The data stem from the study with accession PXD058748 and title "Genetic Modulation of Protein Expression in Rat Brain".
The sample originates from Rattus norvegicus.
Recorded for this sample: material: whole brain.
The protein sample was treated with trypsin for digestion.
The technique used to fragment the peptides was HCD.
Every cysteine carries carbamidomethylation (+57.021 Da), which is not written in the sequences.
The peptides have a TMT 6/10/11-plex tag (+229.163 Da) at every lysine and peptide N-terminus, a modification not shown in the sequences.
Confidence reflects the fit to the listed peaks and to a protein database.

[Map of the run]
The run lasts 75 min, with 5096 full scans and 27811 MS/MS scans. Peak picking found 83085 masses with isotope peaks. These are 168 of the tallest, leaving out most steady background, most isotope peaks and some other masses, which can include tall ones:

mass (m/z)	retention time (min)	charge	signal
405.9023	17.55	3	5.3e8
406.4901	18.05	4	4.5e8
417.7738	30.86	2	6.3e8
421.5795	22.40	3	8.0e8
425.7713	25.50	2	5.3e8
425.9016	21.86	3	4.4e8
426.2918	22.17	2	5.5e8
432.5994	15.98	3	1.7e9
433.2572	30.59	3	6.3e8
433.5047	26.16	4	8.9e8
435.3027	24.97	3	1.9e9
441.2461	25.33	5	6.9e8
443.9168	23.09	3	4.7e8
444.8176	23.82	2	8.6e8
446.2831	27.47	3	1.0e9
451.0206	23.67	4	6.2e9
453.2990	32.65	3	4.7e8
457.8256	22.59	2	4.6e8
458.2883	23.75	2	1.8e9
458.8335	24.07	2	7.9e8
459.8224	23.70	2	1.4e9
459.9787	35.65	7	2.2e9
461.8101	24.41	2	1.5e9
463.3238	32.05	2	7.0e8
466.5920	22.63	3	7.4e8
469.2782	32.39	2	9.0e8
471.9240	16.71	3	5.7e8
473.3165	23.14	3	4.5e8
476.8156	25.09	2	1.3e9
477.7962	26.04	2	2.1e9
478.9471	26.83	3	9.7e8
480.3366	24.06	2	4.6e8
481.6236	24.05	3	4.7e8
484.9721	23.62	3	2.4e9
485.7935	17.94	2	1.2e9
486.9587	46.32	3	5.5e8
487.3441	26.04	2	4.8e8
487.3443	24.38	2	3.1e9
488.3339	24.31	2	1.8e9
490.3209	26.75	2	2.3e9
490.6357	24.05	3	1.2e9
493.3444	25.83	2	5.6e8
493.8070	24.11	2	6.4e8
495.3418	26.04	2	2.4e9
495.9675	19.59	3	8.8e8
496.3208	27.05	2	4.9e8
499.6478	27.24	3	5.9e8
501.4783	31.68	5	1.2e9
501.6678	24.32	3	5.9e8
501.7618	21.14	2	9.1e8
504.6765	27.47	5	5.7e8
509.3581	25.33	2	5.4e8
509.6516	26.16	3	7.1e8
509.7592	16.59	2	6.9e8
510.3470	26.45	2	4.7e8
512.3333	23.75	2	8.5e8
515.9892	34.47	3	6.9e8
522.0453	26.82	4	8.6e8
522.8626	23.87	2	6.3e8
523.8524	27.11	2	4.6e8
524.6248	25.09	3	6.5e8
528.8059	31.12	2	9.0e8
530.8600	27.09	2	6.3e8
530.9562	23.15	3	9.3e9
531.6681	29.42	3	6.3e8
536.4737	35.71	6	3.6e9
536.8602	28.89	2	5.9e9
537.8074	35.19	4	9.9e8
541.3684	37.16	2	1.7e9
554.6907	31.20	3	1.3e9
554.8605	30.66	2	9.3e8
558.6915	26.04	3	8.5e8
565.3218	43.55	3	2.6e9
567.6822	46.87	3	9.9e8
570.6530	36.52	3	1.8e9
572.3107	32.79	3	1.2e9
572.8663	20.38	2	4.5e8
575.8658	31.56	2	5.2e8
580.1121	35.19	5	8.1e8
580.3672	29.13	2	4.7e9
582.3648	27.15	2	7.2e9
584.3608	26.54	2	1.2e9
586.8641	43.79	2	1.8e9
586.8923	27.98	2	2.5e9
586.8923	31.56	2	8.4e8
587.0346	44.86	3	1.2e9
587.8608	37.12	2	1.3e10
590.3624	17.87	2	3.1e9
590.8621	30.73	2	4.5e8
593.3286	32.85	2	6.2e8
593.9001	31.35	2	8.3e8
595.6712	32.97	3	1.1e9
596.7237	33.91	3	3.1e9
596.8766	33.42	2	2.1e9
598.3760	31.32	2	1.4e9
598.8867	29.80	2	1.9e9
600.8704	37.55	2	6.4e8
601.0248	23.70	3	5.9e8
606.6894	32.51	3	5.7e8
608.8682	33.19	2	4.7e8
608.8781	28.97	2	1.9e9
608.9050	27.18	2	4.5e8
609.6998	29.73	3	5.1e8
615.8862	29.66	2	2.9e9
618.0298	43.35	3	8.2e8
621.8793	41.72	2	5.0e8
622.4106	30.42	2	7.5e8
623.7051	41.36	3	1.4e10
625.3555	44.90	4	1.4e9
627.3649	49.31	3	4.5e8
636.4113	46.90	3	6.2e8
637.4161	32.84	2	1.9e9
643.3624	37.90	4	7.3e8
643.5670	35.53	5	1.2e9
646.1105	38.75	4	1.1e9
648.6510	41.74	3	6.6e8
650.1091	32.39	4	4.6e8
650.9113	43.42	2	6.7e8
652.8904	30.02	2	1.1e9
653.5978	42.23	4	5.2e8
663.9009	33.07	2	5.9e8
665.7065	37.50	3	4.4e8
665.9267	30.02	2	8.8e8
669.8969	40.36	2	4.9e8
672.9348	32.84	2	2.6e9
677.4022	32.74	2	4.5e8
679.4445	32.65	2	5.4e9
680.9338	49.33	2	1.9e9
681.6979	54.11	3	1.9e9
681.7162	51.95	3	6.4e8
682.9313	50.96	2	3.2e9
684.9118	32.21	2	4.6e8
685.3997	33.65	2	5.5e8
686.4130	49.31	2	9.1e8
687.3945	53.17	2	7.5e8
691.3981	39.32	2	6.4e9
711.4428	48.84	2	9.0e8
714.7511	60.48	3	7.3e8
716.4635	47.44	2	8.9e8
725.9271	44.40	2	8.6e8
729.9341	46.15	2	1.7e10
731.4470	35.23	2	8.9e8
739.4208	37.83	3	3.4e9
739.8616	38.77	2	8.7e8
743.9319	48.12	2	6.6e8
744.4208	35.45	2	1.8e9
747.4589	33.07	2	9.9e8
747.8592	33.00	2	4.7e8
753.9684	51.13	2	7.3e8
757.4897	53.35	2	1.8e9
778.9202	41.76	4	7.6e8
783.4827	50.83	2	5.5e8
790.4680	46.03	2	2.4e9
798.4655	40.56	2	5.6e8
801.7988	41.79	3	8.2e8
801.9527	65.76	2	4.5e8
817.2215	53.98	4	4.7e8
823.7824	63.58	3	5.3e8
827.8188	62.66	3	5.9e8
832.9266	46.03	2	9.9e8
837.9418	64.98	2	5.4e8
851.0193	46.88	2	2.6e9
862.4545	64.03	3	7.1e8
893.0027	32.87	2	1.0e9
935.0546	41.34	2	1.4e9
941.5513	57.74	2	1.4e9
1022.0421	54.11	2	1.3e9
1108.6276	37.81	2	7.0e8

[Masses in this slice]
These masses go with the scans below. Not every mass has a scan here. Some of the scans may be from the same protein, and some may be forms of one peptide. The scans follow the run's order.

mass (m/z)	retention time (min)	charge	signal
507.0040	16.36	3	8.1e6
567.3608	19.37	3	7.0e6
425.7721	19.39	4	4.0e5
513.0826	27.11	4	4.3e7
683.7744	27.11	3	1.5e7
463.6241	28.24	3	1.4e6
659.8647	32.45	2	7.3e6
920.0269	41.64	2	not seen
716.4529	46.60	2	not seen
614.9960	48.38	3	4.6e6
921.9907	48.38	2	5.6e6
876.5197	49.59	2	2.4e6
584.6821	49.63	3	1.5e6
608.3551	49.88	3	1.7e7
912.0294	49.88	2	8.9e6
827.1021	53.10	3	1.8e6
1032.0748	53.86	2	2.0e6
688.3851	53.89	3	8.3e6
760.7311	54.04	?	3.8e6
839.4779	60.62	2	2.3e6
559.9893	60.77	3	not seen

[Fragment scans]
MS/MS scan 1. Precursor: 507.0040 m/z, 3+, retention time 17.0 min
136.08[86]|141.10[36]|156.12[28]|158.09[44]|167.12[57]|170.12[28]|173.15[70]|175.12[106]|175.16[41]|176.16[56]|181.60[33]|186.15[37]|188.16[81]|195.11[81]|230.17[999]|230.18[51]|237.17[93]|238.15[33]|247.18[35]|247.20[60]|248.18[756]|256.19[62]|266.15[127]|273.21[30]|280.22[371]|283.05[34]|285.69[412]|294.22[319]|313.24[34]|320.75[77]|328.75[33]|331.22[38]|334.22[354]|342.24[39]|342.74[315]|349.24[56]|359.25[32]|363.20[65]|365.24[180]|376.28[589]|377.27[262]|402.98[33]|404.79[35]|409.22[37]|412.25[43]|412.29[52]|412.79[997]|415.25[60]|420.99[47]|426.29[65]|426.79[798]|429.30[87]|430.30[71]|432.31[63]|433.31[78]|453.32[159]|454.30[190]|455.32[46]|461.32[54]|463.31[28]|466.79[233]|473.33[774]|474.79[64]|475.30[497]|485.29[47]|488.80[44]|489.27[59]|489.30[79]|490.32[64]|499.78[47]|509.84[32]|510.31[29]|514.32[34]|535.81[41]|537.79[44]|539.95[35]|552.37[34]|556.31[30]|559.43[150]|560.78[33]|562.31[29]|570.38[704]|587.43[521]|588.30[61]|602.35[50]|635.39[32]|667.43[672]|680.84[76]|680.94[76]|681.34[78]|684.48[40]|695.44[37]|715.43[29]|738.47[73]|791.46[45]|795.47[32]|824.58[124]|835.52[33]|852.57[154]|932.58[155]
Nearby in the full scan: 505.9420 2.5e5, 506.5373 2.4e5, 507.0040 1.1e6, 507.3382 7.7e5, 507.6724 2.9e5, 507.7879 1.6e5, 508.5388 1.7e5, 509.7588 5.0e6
Peptide: KPPAPPPK (99%)
Protein: Pleckstrin homology domain containing O2 (Plekho2, D3Z9K4)
Ions assigned: 376.28 y1 +K | 473.33 y2 +P | 237.17 y2^2 | 570.38 y3 +P | 285.69 y3^2 | 667.43 y4 +P | 334.22 y4^2 | 738.47 y5 +A | 835.52 y6 +P | 932.58 y7 +P | 466.79 y7^2 | 587.43 b1 +K | 294.22 b1^2 | 684.48 b2 +P | 342.74 b2^2 | 852.57 b4 +PA | 426.79 b4^2 | 359.25 y1-17 | 455.32 y2-18 | 552.37 y3-18 | 559.43 a1 | 824.58 a4 | 167.12 internal PP-28 | 195.11 internal PP | 266.15 internal PPA | 363.20 internal PPAP | 230.17 intact tag

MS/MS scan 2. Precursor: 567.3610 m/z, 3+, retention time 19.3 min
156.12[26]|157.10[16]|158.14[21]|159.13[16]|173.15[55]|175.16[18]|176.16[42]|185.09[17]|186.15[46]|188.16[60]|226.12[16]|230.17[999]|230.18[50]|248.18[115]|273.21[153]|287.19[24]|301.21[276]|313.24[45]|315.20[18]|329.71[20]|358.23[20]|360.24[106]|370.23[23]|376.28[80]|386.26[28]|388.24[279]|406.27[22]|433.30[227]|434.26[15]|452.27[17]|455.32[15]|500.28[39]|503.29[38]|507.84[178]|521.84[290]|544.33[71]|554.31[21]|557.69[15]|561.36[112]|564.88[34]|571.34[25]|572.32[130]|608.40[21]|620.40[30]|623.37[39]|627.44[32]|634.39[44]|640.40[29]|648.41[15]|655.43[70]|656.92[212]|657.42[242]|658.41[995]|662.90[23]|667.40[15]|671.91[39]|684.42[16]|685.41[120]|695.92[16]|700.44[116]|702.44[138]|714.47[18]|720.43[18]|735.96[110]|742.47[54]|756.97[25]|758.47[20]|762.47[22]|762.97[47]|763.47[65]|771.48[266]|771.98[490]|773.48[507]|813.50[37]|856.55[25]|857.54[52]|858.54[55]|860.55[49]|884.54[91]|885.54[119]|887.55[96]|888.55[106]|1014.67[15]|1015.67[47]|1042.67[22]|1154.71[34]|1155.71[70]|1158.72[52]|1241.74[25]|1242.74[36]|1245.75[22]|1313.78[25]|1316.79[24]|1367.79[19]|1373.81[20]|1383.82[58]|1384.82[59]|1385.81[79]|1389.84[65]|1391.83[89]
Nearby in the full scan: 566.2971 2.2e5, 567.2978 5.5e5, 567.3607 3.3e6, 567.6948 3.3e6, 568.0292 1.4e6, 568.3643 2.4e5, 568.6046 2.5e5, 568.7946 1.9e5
Peptide: ASPSLKPQGK (99%)
Protein: Zinc finger protein 483 (Zfp483, A6KDV6)
Ions assigned: 376.28 y1 +K | 433.30 y2 +G | 561.36 y3 +Q | 658.41 y4 +P | 329.71 y4^2 | 1015.67 y5 +K | 564.88 y6^2 +L | 608.40 y7^2 +S | 656.92 y8^2 +P | 700.44 y9^2 +S | 301.21 b1 +A | 388.24 b2 +S | 572.32 b4 +PS | 685.41 b5 +L | 1042.67 b6 +K | 521.84 b6^2 | 634.39 b8^2 +PQ | 662.90 b9^2 +G | 544.33 y3-17 | 640.40 y4-18 | 648.41 y8-17^2 | 370.23 b2-18 | 554.31 b4-18 | 667.40 b5-18 | 273.21 a1 | 360.24 a2 | 1014.67 a6 | 655.43 internal PSLK | 230.17 intact tag | 657.42 y8^2 13C

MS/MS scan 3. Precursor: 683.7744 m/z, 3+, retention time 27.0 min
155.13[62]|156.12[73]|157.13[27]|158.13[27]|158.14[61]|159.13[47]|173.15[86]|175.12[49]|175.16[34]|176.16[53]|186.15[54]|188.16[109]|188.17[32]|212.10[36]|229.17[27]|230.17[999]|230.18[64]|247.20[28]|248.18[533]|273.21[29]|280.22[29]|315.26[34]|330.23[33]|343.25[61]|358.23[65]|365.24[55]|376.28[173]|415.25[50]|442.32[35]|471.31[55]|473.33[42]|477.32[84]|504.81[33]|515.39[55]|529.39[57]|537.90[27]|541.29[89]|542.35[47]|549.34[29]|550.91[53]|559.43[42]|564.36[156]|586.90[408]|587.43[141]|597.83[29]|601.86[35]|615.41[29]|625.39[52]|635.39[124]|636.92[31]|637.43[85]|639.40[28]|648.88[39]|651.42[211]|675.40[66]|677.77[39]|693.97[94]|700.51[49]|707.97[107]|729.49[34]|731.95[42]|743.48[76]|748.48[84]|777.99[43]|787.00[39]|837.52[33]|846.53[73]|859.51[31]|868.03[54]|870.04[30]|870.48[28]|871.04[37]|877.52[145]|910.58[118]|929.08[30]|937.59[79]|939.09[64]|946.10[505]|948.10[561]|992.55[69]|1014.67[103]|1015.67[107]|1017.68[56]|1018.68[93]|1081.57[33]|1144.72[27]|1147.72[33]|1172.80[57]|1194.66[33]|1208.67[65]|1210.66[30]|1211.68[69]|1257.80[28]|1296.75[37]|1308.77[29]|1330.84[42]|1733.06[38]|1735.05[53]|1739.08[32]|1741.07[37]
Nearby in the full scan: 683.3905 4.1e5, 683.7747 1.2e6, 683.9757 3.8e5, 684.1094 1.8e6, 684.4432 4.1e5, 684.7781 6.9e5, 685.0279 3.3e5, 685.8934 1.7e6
Peptide: KLKDELASTK (99%)
Protein: B-cell receptor-associated protein (Bcap31, A0A0G2JXK2)
Ions assigned: 376.28 y1 +K | 477.32 y2 +T | 564.36 y3 +S | 635.39 y4 +A | 748.48 y5 +L | 877.52 y6 +E | 992.55 y7 +D | 731.95 y9^2 +LK | 587.43 b1 +K | 700.51 b2 +L | 529.39 b3^2 +K | 1172.80 b4 +D | 586.90 b4^2 | 651.42 b5^2 +E | 707.97 b6^2 +L | 743.48 b7^2 +A | 787.00 b8^2 +S | 837.52 b9^2 +T | 859.51 y6-18 | 777.99 b8-18^2 | 559.43 a1 | 677.77 p-18^3 | 230.17 intact tag

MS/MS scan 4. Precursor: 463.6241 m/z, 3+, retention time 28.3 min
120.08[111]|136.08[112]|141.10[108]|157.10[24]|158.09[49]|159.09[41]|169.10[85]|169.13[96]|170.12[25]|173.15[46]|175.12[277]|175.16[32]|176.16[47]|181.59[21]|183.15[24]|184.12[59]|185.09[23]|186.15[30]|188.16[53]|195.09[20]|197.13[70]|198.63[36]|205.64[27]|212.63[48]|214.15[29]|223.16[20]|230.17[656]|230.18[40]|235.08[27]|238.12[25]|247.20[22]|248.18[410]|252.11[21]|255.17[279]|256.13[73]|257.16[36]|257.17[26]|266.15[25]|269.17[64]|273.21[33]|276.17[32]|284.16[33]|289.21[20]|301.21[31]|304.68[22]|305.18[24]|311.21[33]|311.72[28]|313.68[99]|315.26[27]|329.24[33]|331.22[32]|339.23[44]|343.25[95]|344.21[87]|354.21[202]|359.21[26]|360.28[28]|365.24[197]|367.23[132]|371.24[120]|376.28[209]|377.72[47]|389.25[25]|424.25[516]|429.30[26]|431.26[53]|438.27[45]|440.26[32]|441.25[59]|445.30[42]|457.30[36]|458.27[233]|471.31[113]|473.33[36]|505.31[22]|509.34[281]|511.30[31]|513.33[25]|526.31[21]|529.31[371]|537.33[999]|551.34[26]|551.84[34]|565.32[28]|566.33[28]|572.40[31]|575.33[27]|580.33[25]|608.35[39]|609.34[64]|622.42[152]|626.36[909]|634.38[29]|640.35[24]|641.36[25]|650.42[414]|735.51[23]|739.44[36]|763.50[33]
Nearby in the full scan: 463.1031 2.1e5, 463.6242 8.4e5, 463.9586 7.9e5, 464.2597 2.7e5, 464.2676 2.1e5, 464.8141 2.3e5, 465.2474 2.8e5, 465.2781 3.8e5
Peptide: HGLLLPASPVR (99%)
Protein: P2R1A-PPP2R2A-interacting phosphatase regulator 1 (Pabir1, Q6AYT4)
Ions assigned: 175.12 y1 +R | 371.24 y3 +PV | 458.27 y4 +S | 529.31 y5 +A | 626.36 y6 +P | 313.68 y6^2 | 739.44 y7 +L | 367.23 b1 +H | 184.12 b1^2 | 424.25 b2 +G | 212.63 b2^2 | 537.33 b3 +L | 269.17 b3^2 | 650.42 b4 +L | 763.50 b5 +L | 158.09 y1-17 | 257.16 y2-17 | 354.21 y3-17 | 440.26 y4-18 | 441.25 y4-17 | 511.30 y5-18 | 608.35 y6-18 | 609.34 y6-17 | 304.68 y6-18^2 | 457.30 b7-18^2 | 339.23 a1 | 509.34 a3 | 622.42 a4 | 735.51 a5 | 141.10 internal PA-28 | 157.10 internal SP-28 | 169.10 internal PA | 169.13 internal PV-28 | 185.09 internal SP | 197.13 internal PV | 238.12 internal PAS-18 | 256.13 internal PAS | 266.15 internal SPV-18 | 284.16 internal SPV | 230.17 intact tag

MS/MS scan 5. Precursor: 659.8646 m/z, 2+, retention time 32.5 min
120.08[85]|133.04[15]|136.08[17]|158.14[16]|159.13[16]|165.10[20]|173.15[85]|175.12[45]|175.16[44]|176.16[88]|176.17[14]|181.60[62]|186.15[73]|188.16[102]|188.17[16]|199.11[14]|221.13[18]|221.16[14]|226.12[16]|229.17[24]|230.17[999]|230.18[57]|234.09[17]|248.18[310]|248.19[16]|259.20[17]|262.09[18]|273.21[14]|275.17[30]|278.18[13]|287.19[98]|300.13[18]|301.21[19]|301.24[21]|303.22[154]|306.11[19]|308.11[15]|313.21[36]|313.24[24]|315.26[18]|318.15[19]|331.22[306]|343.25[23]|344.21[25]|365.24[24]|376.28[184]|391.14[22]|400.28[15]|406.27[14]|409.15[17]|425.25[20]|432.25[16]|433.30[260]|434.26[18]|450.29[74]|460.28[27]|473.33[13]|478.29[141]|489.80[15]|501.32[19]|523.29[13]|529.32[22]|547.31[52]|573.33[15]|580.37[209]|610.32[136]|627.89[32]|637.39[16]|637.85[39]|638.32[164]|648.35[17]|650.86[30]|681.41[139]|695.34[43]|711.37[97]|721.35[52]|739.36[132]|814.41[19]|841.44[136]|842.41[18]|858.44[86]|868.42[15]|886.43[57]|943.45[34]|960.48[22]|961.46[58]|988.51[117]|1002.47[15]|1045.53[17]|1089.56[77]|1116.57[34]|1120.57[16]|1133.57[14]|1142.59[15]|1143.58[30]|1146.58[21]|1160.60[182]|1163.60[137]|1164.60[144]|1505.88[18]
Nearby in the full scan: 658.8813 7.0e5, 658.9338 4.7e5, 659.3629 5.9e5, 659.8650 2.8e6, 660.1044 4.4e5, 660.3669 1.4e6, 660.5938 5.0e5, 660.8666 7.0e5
Peptide: TFCTFGK (99%)
Protein: Protocadherin 17 (Predicted) (Pcdh17, A6HU20)
Ions assigned: 376.28 y1 +K | 433.30 y2 +G | 580.37 y3 +F | 681.41 y4 +T | 841.44 y5 +C | 988.51 y6 +F | 331.22 b1 +T | 478.29 b2 +F | 638.32 b3 +C | 739.36 b4 +T | 886.43 b5 +F | 943.45 b6 +G | 460.28 b2-18 | 721.35 b4-18 | 868.42 b5-18 | 303.22 a1 | 450.29 a2 | 610.32 a3 | 711.37 a4 | 858.44 a5 | 650.86 p-18^2 | 391.14 internal FCT-18 | 409.15 internal FCT | 120.08 imm. F | 133.04 imm. C(cam) | 230.17 intact tag

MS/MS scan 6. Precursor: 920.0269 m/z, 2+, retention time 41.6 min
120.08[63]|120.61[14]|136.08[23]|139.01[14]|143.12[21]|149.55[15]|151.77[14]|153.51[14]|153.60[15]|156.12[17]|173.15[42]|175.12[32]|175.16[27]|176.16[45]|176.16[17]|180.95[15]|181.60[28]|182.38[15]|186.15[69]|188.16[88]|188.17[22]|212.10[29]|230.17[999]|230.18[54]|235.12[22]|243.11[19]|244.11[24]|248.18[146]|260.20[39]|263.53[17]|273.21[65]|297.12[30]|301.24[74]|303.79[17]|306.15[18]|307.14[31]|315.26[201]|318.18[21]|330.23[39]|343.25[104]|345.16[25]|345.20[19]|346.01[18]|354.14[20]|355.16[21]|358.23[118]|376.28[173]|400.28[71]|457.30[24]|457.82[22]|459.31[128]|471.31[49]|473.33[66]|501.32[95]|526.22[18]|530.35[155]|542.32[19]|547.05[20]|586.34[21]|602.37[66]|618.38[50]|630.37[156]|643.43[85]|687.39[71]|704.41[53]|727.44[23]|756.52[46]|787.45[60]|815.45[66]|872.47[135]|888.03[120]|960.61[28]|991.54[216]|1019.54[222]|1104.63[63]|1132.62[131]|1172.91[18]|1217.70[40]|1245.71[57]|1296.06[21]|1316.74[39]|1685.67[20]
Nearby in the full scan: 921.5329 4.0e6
Peptide: IGTEGQGFLIAM(ox)K (99%)
Protein: Isobutyryl-CoA dehydrogenase, mitochondrial (Acad8, A0A8I5ZQL5)
Ions assigned: 376.28 y1 +K | 343.25 b1 +I | 400.28 b2 +G | 501.32 b3 +T | 630.37 b4 +E | 687.39 b5 +G | 815.45 b6 +Q | 872.47 b7 +G | 1019.54 b8 +F | 1132.62 b9 +L | 1245.71 b10 +I | 1316.74 b11 +A | 459.31 y2-64 | 530.35 y3-64 | 643.43 y4-64 | 756.52 y5-64 | 960.61 y7-64 | 315.26 a1 | 473.33 a3 | 602.37 a4 | 787.45 a6 | 991.54 a8 | 1104.63 a9 | 1217.70 a10 | 888.03 p-64^2 | 243.11 internal GQG | 318.18 internal GFL | 120.08 imm. F | 230.17 intact tag

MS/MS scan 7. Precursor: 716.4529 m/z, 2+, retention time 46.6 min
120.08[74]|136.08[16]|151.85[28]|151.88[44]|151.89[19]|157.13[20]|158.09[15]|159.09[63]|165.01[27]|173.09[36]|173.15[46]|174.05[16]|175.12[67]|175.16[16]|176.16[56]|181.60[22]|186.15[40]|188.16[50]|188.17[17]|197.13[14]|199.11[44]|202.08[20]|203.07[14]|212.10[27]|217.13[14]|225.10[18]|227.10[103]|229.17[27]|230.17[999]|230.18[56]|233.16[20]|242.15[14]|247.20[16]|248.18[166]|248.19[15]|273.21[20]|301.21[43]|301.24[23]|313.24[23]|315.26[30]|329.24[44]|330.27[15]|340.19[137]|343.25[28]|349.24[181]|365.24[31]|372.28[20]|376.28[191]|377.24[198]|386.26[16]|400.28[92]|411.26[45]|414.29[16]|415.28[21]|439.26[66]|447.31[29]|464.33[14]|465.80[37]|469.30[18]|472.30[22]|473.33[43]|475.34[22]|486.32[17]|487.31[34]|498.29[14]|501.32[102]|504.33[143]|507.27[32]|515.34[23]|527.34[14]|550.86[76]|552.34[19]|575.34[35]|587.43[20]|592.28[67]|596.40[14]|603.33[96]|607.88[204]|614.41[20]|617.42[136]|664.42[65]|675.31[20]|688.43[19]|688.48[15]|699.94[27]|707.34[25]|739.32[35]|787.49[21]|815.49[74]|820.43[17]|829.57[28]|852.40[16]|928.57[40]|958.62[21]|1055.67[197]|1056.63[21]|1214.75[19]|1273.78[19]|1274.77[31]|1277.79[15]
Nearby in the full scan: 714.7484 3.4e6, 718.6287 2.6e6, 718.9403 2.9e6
Peptide: FPELVIQK (95%)
Protein: Protocadherin 17 (Predicted) (Pcdh17, A6HU20)
Ions assigned: 376.28 y1 +K | 504.33 y2 +Q | 617.42 y3 +I | 829.57 y5 +LV | 958.62 y6 +E | 1055.67 y7 +P | 377.24 b1 +F | 603.33 b3 +PE | 815.49 b5 +LV | 928.57 b6 +I | 1056.63 b7 +Q | 486.32 y2-18 | 487.31 y2-17 | 349.24 a1 | 575.34 a3 | 787.49 a5 | 340.19 internal PEL | 439.26 internal PELV | 552.34 internal PELVI | 120.08 imm. F | 230.17 intact tag

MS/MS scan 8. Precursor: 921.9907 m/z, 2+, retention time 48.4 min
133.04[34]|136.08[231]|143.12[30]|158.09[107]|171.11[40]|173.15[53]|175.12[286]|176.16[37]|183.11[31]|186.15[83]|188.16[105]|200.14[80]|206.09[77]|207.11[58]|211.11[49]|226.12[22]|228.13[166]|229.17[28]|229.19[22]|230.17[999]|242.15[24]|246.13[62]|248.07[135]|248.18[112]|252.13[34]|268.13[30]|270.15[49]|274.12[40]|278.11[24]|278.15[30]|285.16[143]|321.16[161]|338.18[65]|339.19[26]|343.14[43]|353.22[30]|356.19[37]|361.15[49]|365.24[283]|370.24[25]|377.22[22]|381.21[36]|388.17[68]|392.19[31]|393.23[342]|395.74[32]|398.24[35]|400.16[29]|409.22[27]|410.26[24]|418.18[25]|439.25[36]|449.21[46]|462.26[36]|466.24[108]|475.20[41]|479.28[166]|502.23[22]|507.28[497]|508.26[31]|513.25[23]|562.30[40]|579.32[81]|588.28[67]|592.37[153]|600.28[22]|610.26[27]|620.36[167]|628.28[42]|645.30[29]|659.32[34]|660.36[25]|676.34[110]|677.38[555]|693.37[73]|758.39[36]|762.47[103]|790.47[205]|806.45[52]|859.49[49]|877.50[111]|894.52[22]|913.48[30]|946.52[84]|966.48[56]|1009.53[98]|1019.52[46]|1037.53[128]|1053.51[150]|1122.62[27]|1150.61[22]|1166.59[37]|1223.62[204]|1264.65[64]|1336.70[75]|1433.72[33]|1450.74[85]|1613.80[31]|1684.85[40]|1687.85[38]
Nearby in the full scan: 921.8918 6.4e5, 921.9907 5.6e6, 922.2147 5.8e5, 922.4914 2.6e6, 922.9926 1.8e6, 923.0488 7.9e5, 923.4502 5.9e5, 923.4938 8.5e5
Peptide: YNLGISCINLGAYR (99%)
Protein: PEX5-related protein (Pex5l, Q925N3)
Ions assigned: 175.12 y1 +R | 338.18 y2 +Y | 409.22 y3 +A | 466.24 y4 +G | 579.32 y5 +L | 693.37 y6 +N | 806.45 y7 +I | 966.48 y8 +C | 1053.51 y9 +S | 1166.59 y10 +I | 1223.62 y11 +G | 1336.70 y12 +L | 1450.74 y13 +N | 393.23 b1 +Y | 507.28 b2 +N | 620.36 b3 +L | 677.38 b4 +G | 790.47 b5 +I | 877.50 b6 +S | 1037.53 b7 +C | 1150.61 b8 +I | 1264.65 b9 +N | 158.09 y1-17 | 321.16 y2-17 | 392.19 y3-17 | 449.21 y4-17 | 562.30 y5-17 | 676.34 y6-17 | 1433.72 y13-17 | 660.36 b4-17 | 859.49 b6-18 | 1019.52 b7-18 | 365.24 a1 | 479.28 a2 | 592.37 a3 | 762.47 a5 | 1009.53 a7 | 1122.62 a8 | 913.48 p-17^2 | 143.12 internal LG-28 | 171.11 internal LG | 200.14 internal NL-28 | 228.13 internal NL | 242.15 internal LGA | 246.13 internal CI-28 | 248.07 internal SC | 274.12 internal CI | 285.16 internal NLG | 343.14 internal ISC-18 | 356.19 internal NLGA | 361.15 internal ISC | 388.17 internal CIN | 398.24 internal NLGI | 418.18 internal GISC | 475.20 internal SCIN | 133.04 imm. C(cam) | 136.08 imm. Y | 230.17 intact tag

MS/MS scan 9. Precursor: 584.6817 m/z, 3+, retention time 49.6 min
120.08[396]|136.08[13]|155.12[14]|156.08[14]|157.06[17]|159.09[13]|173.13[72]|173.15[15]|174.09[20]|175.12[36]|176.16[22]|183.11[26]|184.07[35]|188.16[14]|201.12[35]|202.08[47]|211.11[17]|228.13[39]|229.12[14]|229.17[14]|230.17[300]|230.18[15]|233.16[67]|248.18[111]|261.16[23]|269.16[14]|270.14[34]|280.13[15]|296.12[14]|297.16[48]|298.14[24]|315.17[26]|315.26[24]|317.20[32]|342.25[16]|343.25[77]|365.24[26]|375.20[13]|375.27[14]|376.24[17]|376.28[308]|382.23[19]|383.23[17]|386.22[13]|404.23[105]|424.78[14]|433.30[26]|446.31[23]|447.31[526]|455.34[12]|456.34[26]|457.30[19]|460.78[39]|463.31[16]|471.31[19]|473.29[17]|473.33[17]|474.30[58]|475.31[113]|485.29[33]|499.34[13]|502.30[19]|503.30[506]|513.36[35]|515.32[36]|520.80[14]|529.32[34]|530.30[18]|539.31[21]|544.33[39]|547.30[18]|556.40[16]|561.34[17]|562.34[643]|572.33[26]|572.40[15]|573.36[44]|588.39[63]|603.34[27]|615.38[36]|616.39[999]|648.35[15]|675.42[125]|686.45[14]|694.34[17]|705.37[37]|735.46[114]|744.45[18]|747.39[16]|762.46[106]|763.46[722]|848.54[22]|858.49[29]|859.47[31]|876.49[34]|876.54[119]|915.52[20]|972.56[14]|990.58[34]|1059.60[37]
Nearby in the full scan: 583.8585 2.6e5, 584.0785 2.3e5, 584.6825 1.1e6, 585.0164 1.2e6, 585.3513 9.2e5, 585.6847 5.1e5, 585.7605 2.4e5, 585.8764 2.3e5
Peptide: SSVLFLNSLDAK (99%)
Protein: DnaJ homolog subfamily C member 10 (Dnajc10, Q498R3)
Ions assigned: 376.28 y1 +K | 447.31 y2 +A | 562.34 y3 +D | 675.42 y4 +L | 762.46 y5 +S | 317.20 b1 +S | 404.23 b2 +S | 503.30 b3 +V | 616.39 b4 +L | 763.46 b5 +F | 876.54 b6 +L | 990.58 b7 +N | 544.33 y3-18 | 744.45 y5-18 | 858.49 y6-18 | 859.47 y6-17 | 386.22 b2-18 | 485.29 b3-18 | 1059.60 b8-18 | 376.24 a2 | 475.31 a3 | 588.39 a4 | 735.46 a5 | 848.54 a6 | 173.13 internal SL-28 | 174.09 internal NS-28 | 183.11 internal SL-18 | 184.07 internal NS-18 | 201.12 internal SL | 202.08 internal NS | 228.13 internal LN | 229.12 internal LD | 233.16 internal LF-28 | 261.16 internal LF | 297.16 internal LNS-18 | 315.17 internal LNS | 375.20 internal FLN | 120.08 imm. F | 230.17 intact tag

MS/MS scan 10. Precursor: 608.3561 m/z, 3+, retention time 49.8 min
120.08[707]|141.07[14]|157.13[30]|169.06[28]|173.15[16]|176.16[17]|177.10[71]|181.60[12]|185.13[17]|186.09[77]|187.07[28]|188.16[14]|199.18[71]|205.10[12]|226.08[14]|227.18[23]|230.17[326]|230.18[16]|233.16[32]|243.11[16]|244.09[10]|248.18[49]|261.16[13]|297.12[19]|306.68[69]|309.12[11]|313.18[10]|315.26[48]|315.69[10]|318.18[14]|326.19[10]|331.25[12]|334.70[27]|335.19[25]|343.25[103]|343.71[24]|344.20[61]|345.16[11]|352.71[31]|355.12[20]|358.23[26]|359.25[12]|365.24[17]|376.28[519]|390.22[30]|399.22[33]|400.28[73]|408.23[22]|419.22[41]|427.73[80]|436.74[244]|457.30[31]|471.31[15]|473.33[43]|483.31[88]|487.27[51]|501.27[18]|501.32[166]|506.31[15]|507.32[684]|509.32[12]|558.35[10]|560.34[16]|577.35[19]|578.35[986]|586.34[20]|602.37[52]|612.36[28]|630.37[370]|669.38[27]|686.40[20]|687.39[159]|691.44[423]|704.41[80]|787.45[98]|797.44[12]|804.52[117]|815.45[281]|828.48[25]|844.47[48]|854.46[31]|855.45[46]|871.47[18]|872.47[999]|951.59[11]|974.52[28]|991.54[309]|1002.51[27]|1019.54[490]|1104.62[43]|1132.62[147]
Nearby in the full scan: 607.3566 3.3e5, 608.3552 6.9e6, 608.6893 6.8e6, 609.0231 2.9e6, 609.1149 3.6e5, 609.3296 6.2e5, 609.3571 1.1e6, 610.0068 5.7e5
Relative to scan 6, this peptide measures about 15.99 Da lighter. Recurring here: scan 6's b3, b4, b5, b6, b7, b8, b9 and y1.
Peptide: IGTEGQGFLIAMK (99%)
Protein: Isobutyryl-CoA dehydrogenase, mitochondrial (Acad8, A0A8I5ZQL5)
Ions assigned: 376.28 y1 +K | 507.32 y2 +M | 578.35 y3 +A | 691.44 y4 +I | 804.52 y5 +L | 951.59 y6 +F | 343.25 b1 +I | 400.28 b2 +G | 501.32 b3 +T | 630.37 b4 +E | 687.39 b5 +G | 815.45 b6 +Q | 872.47 b7 +G | 1019.54 b8 +F | 1132.62 b9 +L | 359.25 y1-17 | 560.34 y3-18 | 483.31 b3-18 | 612.36 b4-18 | 669.38 b5-18 | 797.44 b6-18 | 854.46 b7-18 | 855.45 b7-17 | 1002.51 b8-17 | 315.26 a1 | 473.33 a3 | 602.37 a4 | 787.45 a6 | 844.47 a7 | 991.54 a8 | 1104.62 a9 | 157.13 internal IA-28 | 169.06 internal EG-18 | 177.10 internal GF-28 | 185.13 internal IA | 186.09 internal GQ | 187.07 internal EG | 199.18 internal LI-28 | 205.10 internal GF | 227.18 internal LI | 233.16 internal FL-28 | 243.11 internal GQG | 261.16 internal FL | 318.18 internal GFL | 120.08 imm. F | 230.17 intact tag

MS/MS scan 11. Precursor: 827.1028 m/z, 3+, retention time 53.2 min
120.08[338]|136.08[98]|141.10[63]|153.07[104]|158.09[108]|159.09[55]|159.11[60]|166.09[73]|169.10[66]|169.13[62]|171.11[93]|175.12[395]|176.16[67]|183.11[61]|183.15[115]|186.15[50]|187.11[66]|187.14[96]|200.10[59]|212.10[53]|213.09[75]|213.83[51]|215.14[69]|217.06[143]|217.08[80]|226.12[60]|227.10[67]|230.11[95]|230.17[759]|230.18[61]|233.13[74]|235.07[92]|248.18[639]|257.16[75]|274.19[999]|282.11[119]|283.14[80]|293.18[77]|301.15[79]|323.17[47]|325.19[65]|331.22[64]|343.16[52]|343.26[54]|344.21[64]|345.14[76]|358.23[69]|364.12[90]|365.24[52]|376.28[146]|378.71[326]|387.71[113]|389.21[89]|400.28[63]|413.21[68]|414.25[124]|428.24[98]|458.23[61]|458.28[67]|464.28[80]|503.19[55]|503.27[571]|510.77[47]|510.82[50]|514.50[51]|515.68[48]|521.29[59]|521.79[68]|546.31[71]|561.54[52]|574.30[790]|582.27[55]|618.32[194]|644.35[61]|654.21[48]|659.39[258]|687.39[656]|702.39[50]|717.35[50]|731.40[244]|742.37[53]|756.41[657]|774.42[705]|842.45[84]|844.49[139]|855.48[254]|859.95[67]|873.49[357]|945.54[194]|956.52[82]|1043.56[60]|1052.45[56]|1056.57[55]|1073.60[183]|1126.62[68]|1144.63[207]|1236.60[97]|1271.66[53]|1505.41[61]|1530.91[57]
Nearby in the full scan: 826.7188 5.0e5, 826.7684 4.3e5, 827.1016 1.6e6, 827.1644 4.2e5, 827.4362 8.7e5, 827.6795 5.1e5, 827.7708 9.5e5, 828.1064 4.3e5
Peptide: TGDAISVM(ox)SEVAQTLLTQDVR (99%)
Protein: 1-acyl-sn-glycerol-3-phosphate acyltransferase (Agpat1, F7EQT9)
Ions assigned: 175.12 y1 +R | 274.19 y2 +V | 389.21 y3 +D | 618.32 y5 +TQ | 731.40 y6 +L | 844.49 y7 +L | 945.54 y8 +T | 1073.60 y9 +Q | 1144.63 y10 +A | 331.22 b1 +T | 503.27 b3 +GD | 574.30 b4 +A | 687.39 b5 +I | 774.42 b6 +S | 873.49 b7 +V | 1236.60 b10 +M(ox)SE | 158.09 y1-17 | 257.16 y2-17 | 301.15 y5-17^2 | 1056.57 y9-17 | 1126.62 y10-18 | 756.41 b6-18 | 855.48 b7-18 | 956.52 b8-64 | 1043.56 b9-64 | 546.31 a4 | 659.39 a5 | 159.11 internal SV-28 | 169.10 internal SV-18 | 171.11 internal VA | 187.11 internal SV | 187.14 internal TL-28 | 200.10 internal AQ | 212.10 internal QT-18 | 215.14 internal TL | 217.06 internal M(ox)S-18 | 217.08 internal SE | 230.11 internal QT | 235.07 internal M(ox)S | 343.16 internal QDV | 345.14 internal TQD | 364.12 internal M(ox)SE | 458.23 internal LTQD | 230.17 intact tag

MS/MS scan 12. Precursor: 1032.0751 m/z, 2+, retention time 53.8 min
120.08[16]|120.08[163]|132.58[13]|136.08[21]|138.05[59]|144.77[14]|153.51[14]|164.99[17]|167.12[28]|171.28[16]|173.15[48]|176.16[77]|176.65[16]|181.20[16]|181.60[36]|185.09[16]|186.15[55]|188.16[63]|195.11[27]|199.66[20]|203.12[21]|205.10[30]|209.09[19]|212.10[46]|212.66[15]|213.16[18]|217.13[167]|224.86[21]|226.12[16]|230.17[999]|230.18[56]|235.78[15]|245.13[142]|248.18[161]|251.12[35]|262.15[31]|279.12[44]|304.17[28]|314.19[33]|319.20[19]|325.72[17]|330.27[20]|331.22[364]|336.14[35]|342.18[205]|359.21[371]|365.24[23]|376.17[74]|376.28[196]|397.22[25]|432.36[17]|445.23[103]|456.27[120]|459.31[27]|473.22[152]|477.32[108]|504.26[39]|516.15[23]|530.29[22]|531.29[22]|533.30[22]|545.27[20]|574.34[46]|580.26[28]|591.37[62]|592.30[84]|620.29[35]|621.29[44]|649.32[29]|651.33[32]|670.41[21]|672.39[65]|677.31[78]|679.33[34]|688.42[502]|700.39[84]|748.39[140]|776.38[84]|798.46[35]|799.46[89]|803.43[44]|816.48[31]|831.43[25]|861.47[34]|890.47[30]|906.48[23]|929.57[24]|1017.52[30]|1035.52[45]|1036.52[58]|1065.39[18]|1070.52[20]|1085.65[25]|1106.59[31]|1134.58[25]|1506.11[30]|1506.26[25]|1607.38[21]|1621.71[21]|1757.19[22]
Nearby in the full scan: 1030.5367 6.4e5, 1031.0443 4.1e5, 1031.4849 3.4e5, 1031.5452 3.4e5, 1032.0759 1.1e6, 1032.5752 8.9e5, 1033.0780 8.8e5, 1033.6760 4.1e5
Peptide: EPPFMFGVLQPNTK (99%)
Protein: Adipocyte plasma membrane-associated protein (Apmap, Q7TP48)
Ions assigned: 376.28 y1 +K | 477.32 y2 +T | 591.37 y3 +N | 688.42 y4 +P | 816.48 y5 +Q | 929.57 y6 +L | 1085.65 y8 +GV | 359.21 b1 +E | 456.27 b2 +P | 700.39 b4 +PF | 831.43 b5 +M | 1035.52 b7 +FG | 1134.58 b8 +V | 459.31 y2-18 | 574.34 y3-17 | 670.41 y4-18 | 798.46 y5-18 | 799.46 y5-17 | 331.22 a1 | 672.39 a4 | 803.43 a5 | 1106.59 a8 | 304.17 internal FGV | 336.14 internal MFG | 342.18 internal PPF | 376.17 internal PFM | 473.22 internal PPFM | 580.26 internal PFMFG | 620.29 internal PPFMF | 677.31 internal PPFMFG | 679.33 internal PFMFGV | 120.08 imm. F | 230.17 intact tag | 1036.52 b7 13C

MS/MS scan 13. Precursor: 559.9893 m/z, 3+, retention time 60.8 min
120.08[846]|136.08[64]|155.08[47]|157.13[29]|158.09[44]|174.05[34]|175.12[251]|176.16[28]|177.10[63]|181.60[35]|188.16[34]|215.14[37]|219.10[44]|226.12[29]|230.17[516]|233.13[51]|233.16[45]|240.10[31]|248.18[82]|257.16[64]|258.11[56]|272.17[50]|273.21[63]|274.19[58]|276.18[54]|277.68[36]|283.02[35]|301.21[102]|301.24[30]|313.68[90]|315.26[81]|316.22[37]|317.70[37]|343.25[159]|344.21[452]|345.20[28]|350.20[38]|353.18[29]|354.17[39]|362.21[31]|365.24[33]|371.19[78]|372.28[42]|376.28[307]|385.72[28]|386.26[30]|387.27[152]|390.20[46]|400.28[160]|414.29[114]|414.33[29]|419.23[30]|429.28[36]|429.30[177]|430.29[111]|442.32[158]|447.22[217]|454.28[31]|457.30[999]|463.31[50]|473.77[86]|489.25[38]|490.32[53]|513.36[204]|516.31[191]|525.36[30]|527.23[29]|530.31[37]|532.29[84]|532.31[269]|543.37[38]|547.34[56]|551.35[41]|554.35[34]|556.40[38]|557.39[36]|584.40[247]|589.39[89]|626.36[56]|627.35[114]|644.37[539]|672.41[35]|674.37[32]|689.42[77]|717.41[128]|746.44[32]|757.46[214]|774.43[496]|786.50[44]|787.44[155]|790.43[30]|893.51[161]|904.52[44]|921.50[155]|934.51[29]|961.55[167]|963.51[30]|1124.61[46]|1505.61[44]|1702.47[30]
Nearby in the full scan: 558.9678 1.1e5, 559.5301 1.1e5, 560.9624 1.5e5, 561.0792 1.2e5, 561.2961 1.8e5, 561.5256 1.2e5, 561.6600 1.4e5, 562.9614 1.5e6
Peptide: NLPYGFIQELVR (99%)
Protein: Ubiquitin conjugation factor E4 (Ube4b, A0A8I6GAW9)
Ions assigned: 175.12 y1 +R | 274.19 y2 +V | 387.27 y3 +L | 516.31 y4 +E | 644.37 y5 +Q | 757.46 y6 +I | 904.52 y7 +F | 961.55 y8 +G | 1124.61 y9 +Y | 344.21 b1 +N | 457.30 b2 +L | 554.35 b3 +P | 717.41 b4 +Y | 774.43 b5 +G | 921.50 b6 +F | 158.09 y1-17 | 257.16 y2-17 | 626.36 y5-18 | 627.35 y5-17 | 313.68 y5-18^2 | 316.22 a1 | 429.30 a2 | 689.42 a4 | 746.44 a5 | 893.51 a6 | 240.10 internal QE-18 | 258.11 internal QE | 353.18 internal IQE-18 | 371.19 internal IQE | 120.08 imm. F | 136.08 imm. Y | 230.17 intact tag

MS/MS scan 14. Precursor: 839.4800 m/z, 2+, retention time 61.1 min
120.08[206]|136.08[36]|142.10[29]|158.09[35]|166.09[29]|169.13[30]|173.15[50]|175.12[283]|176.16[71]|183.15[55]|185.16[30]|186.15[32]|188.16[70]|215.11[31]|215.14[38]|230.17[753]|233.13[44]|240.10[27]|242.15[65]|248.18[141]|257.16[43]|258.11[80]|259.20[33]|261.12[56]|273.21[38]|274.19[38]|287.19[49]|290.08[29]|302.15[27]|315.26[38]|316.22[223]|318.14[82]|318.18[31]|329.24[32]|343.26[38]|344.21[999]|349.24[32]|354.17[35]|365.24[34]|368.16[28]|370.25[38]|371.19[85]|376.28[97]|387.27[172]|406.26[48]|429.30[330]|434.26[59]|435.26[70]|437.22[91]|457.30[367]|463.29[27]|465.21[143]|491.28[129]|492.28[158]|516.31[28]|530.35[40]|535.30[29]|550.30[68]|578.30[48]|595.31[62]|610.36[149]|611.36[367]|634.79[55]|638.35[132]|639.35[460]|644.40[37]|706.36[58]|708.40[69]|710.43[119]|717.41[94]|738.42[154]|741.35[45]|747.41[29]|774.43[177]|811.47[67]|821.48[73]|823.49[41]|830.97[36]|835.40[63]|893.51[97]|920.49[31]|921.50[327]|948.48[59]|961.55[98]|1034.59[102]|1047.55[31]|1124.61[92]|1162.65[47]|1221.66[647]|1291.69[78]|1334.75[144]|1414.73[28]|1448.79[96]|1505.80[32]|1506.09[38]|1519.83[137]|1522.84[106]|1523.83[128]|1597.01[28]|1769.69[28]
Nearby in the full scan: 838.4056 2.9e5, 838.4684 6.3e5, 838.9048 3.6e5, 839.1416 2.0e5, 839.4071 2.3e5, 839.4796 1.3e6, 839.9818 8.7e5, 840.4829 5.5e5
Same neutral mass as scan 13, at another charge and at about the same time. The peaks in common include that scan's b5, b6, y1, y2, y3, y4, y8 and y9.
Peptide: NLPYGFIQELVR (99%)
Protein: Ubiquitin conjugation factor E4 (Ube4b, A0A8I6GAW9)
Ions assigned: 175.12 y1 +R | 274.19 y2 +V | 387.27 y3 +L | 516.31 y4 +E | 961.55 y8 | 1124.61 y9 +Y | 1221.66 y10 +P | 1334.75 y11 +L | 344.21 b1 +N | 457.30 b2 +L | 717.41 b4 +PY | 774.43 b5 +G | 921.50 b6 +F | 1034.59 b7 +I | 1162.65 b8 +Q | 1291.69 b9 +E | 158.09 y1-17 | 257.16 y2-17 | 370.25 y3-17 | 316.22 a1 | 429.30 a2 | 893.51 a6 | 830.97 p-17^2 | 233.13 internal PY-28 | 240.10 internal QE-18 | 242.15 internal IQ | 258.11 internal QE | 261.12 internal PY | 318.14 internal PYG | 318.18 internal GFI | 368.16 internal YGF | 371.19 internal IQE | 465.21 internal PYGF | 578.30 internal PYGFI | 706.36 internal PYGFIQ | 120.08 imm. F | 136.08 imm. Y | 230.17 intact tag

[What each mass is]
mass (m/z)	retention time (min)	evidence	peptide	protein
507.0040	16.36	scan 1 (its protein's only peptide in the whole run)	KPPAPPPK	Plekho2 (rests on one peptide)
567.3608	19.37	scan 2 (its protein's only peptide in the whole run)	ASPSLKPQGK	Zfp483 (rests on one peptide)
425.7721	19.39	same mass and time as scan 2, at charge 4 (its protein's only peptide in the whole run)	ASPSLKPQGK	Zfp483 (rests on one peptide)
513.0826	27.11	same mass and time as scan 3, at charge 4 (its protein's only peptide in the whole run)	KLKDELASTK	Bcap31 (rests on one peptide)
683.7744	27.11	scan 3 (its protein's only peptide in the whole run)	KLKDELASTK	Bcap31 (rests on one peptide)
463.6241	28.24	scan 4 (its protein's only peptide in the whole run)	HGLLLPASPVR	Pabir1 (rests on one peptide)
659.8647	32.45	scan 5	TFCTFGK	Pcdh17
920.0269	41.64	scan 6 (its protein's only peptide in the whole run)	IGTEGQGFLIAM(ox)K	Acad8 (rests on one peptide)
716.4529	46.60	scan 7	FPELVIQK	Pcdh17
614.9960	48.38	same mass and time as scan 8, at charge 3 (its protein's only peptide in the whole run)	YNLGISCINLGAYR	Pex5l (rests on one peptide)
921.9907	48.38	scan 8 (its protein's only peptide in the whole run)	YNLGISCINLGAYR	Pex5l (rests on one peptide)
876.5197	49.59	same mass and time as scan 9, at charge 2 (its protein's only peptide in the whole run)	SSVLFLNSLDAK	Dnajc10 (rests on one peptide)
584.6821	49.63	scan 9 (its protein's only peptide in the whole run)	SSVLFLNSLDAK	Dnajc10 (rests on one peptide)
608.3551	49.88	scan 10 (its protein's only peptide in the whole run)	IGTEGQGFLIAMK	Acad8 (rests on one peptide)
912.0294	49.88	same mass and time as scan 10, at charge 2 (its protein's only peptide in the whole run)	IGTEGQGFLIAMK	Acad8 (rests on one peptide)
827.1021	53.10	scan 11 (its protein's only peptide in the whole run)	TGDAISVM(ox)SEVAQTLLTQDVR	Agpat1 (rests on one peptide)
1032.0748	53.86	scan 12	EPPFMFGVLQPNTK	Apmap
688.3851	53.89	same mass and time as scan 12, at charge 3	EPPFMFGVLQPNTK	Apmap
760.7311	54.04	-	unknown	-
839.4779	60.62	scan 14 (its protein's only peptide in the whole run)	NLPYGFIQELVR	Ube4b (rests on one peptide)
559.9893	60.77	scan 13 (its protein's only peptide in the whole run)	NLPYGFIQELVR	Ube4b (rests on one peptide)

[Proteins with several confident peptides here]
- Scans 5 and 7: 2 peptides of Protocadherin 17 (Predicted) (Pcdh17, A6HU20). These scans cover residues 193-200 and 997-1003 of its 1208 residues.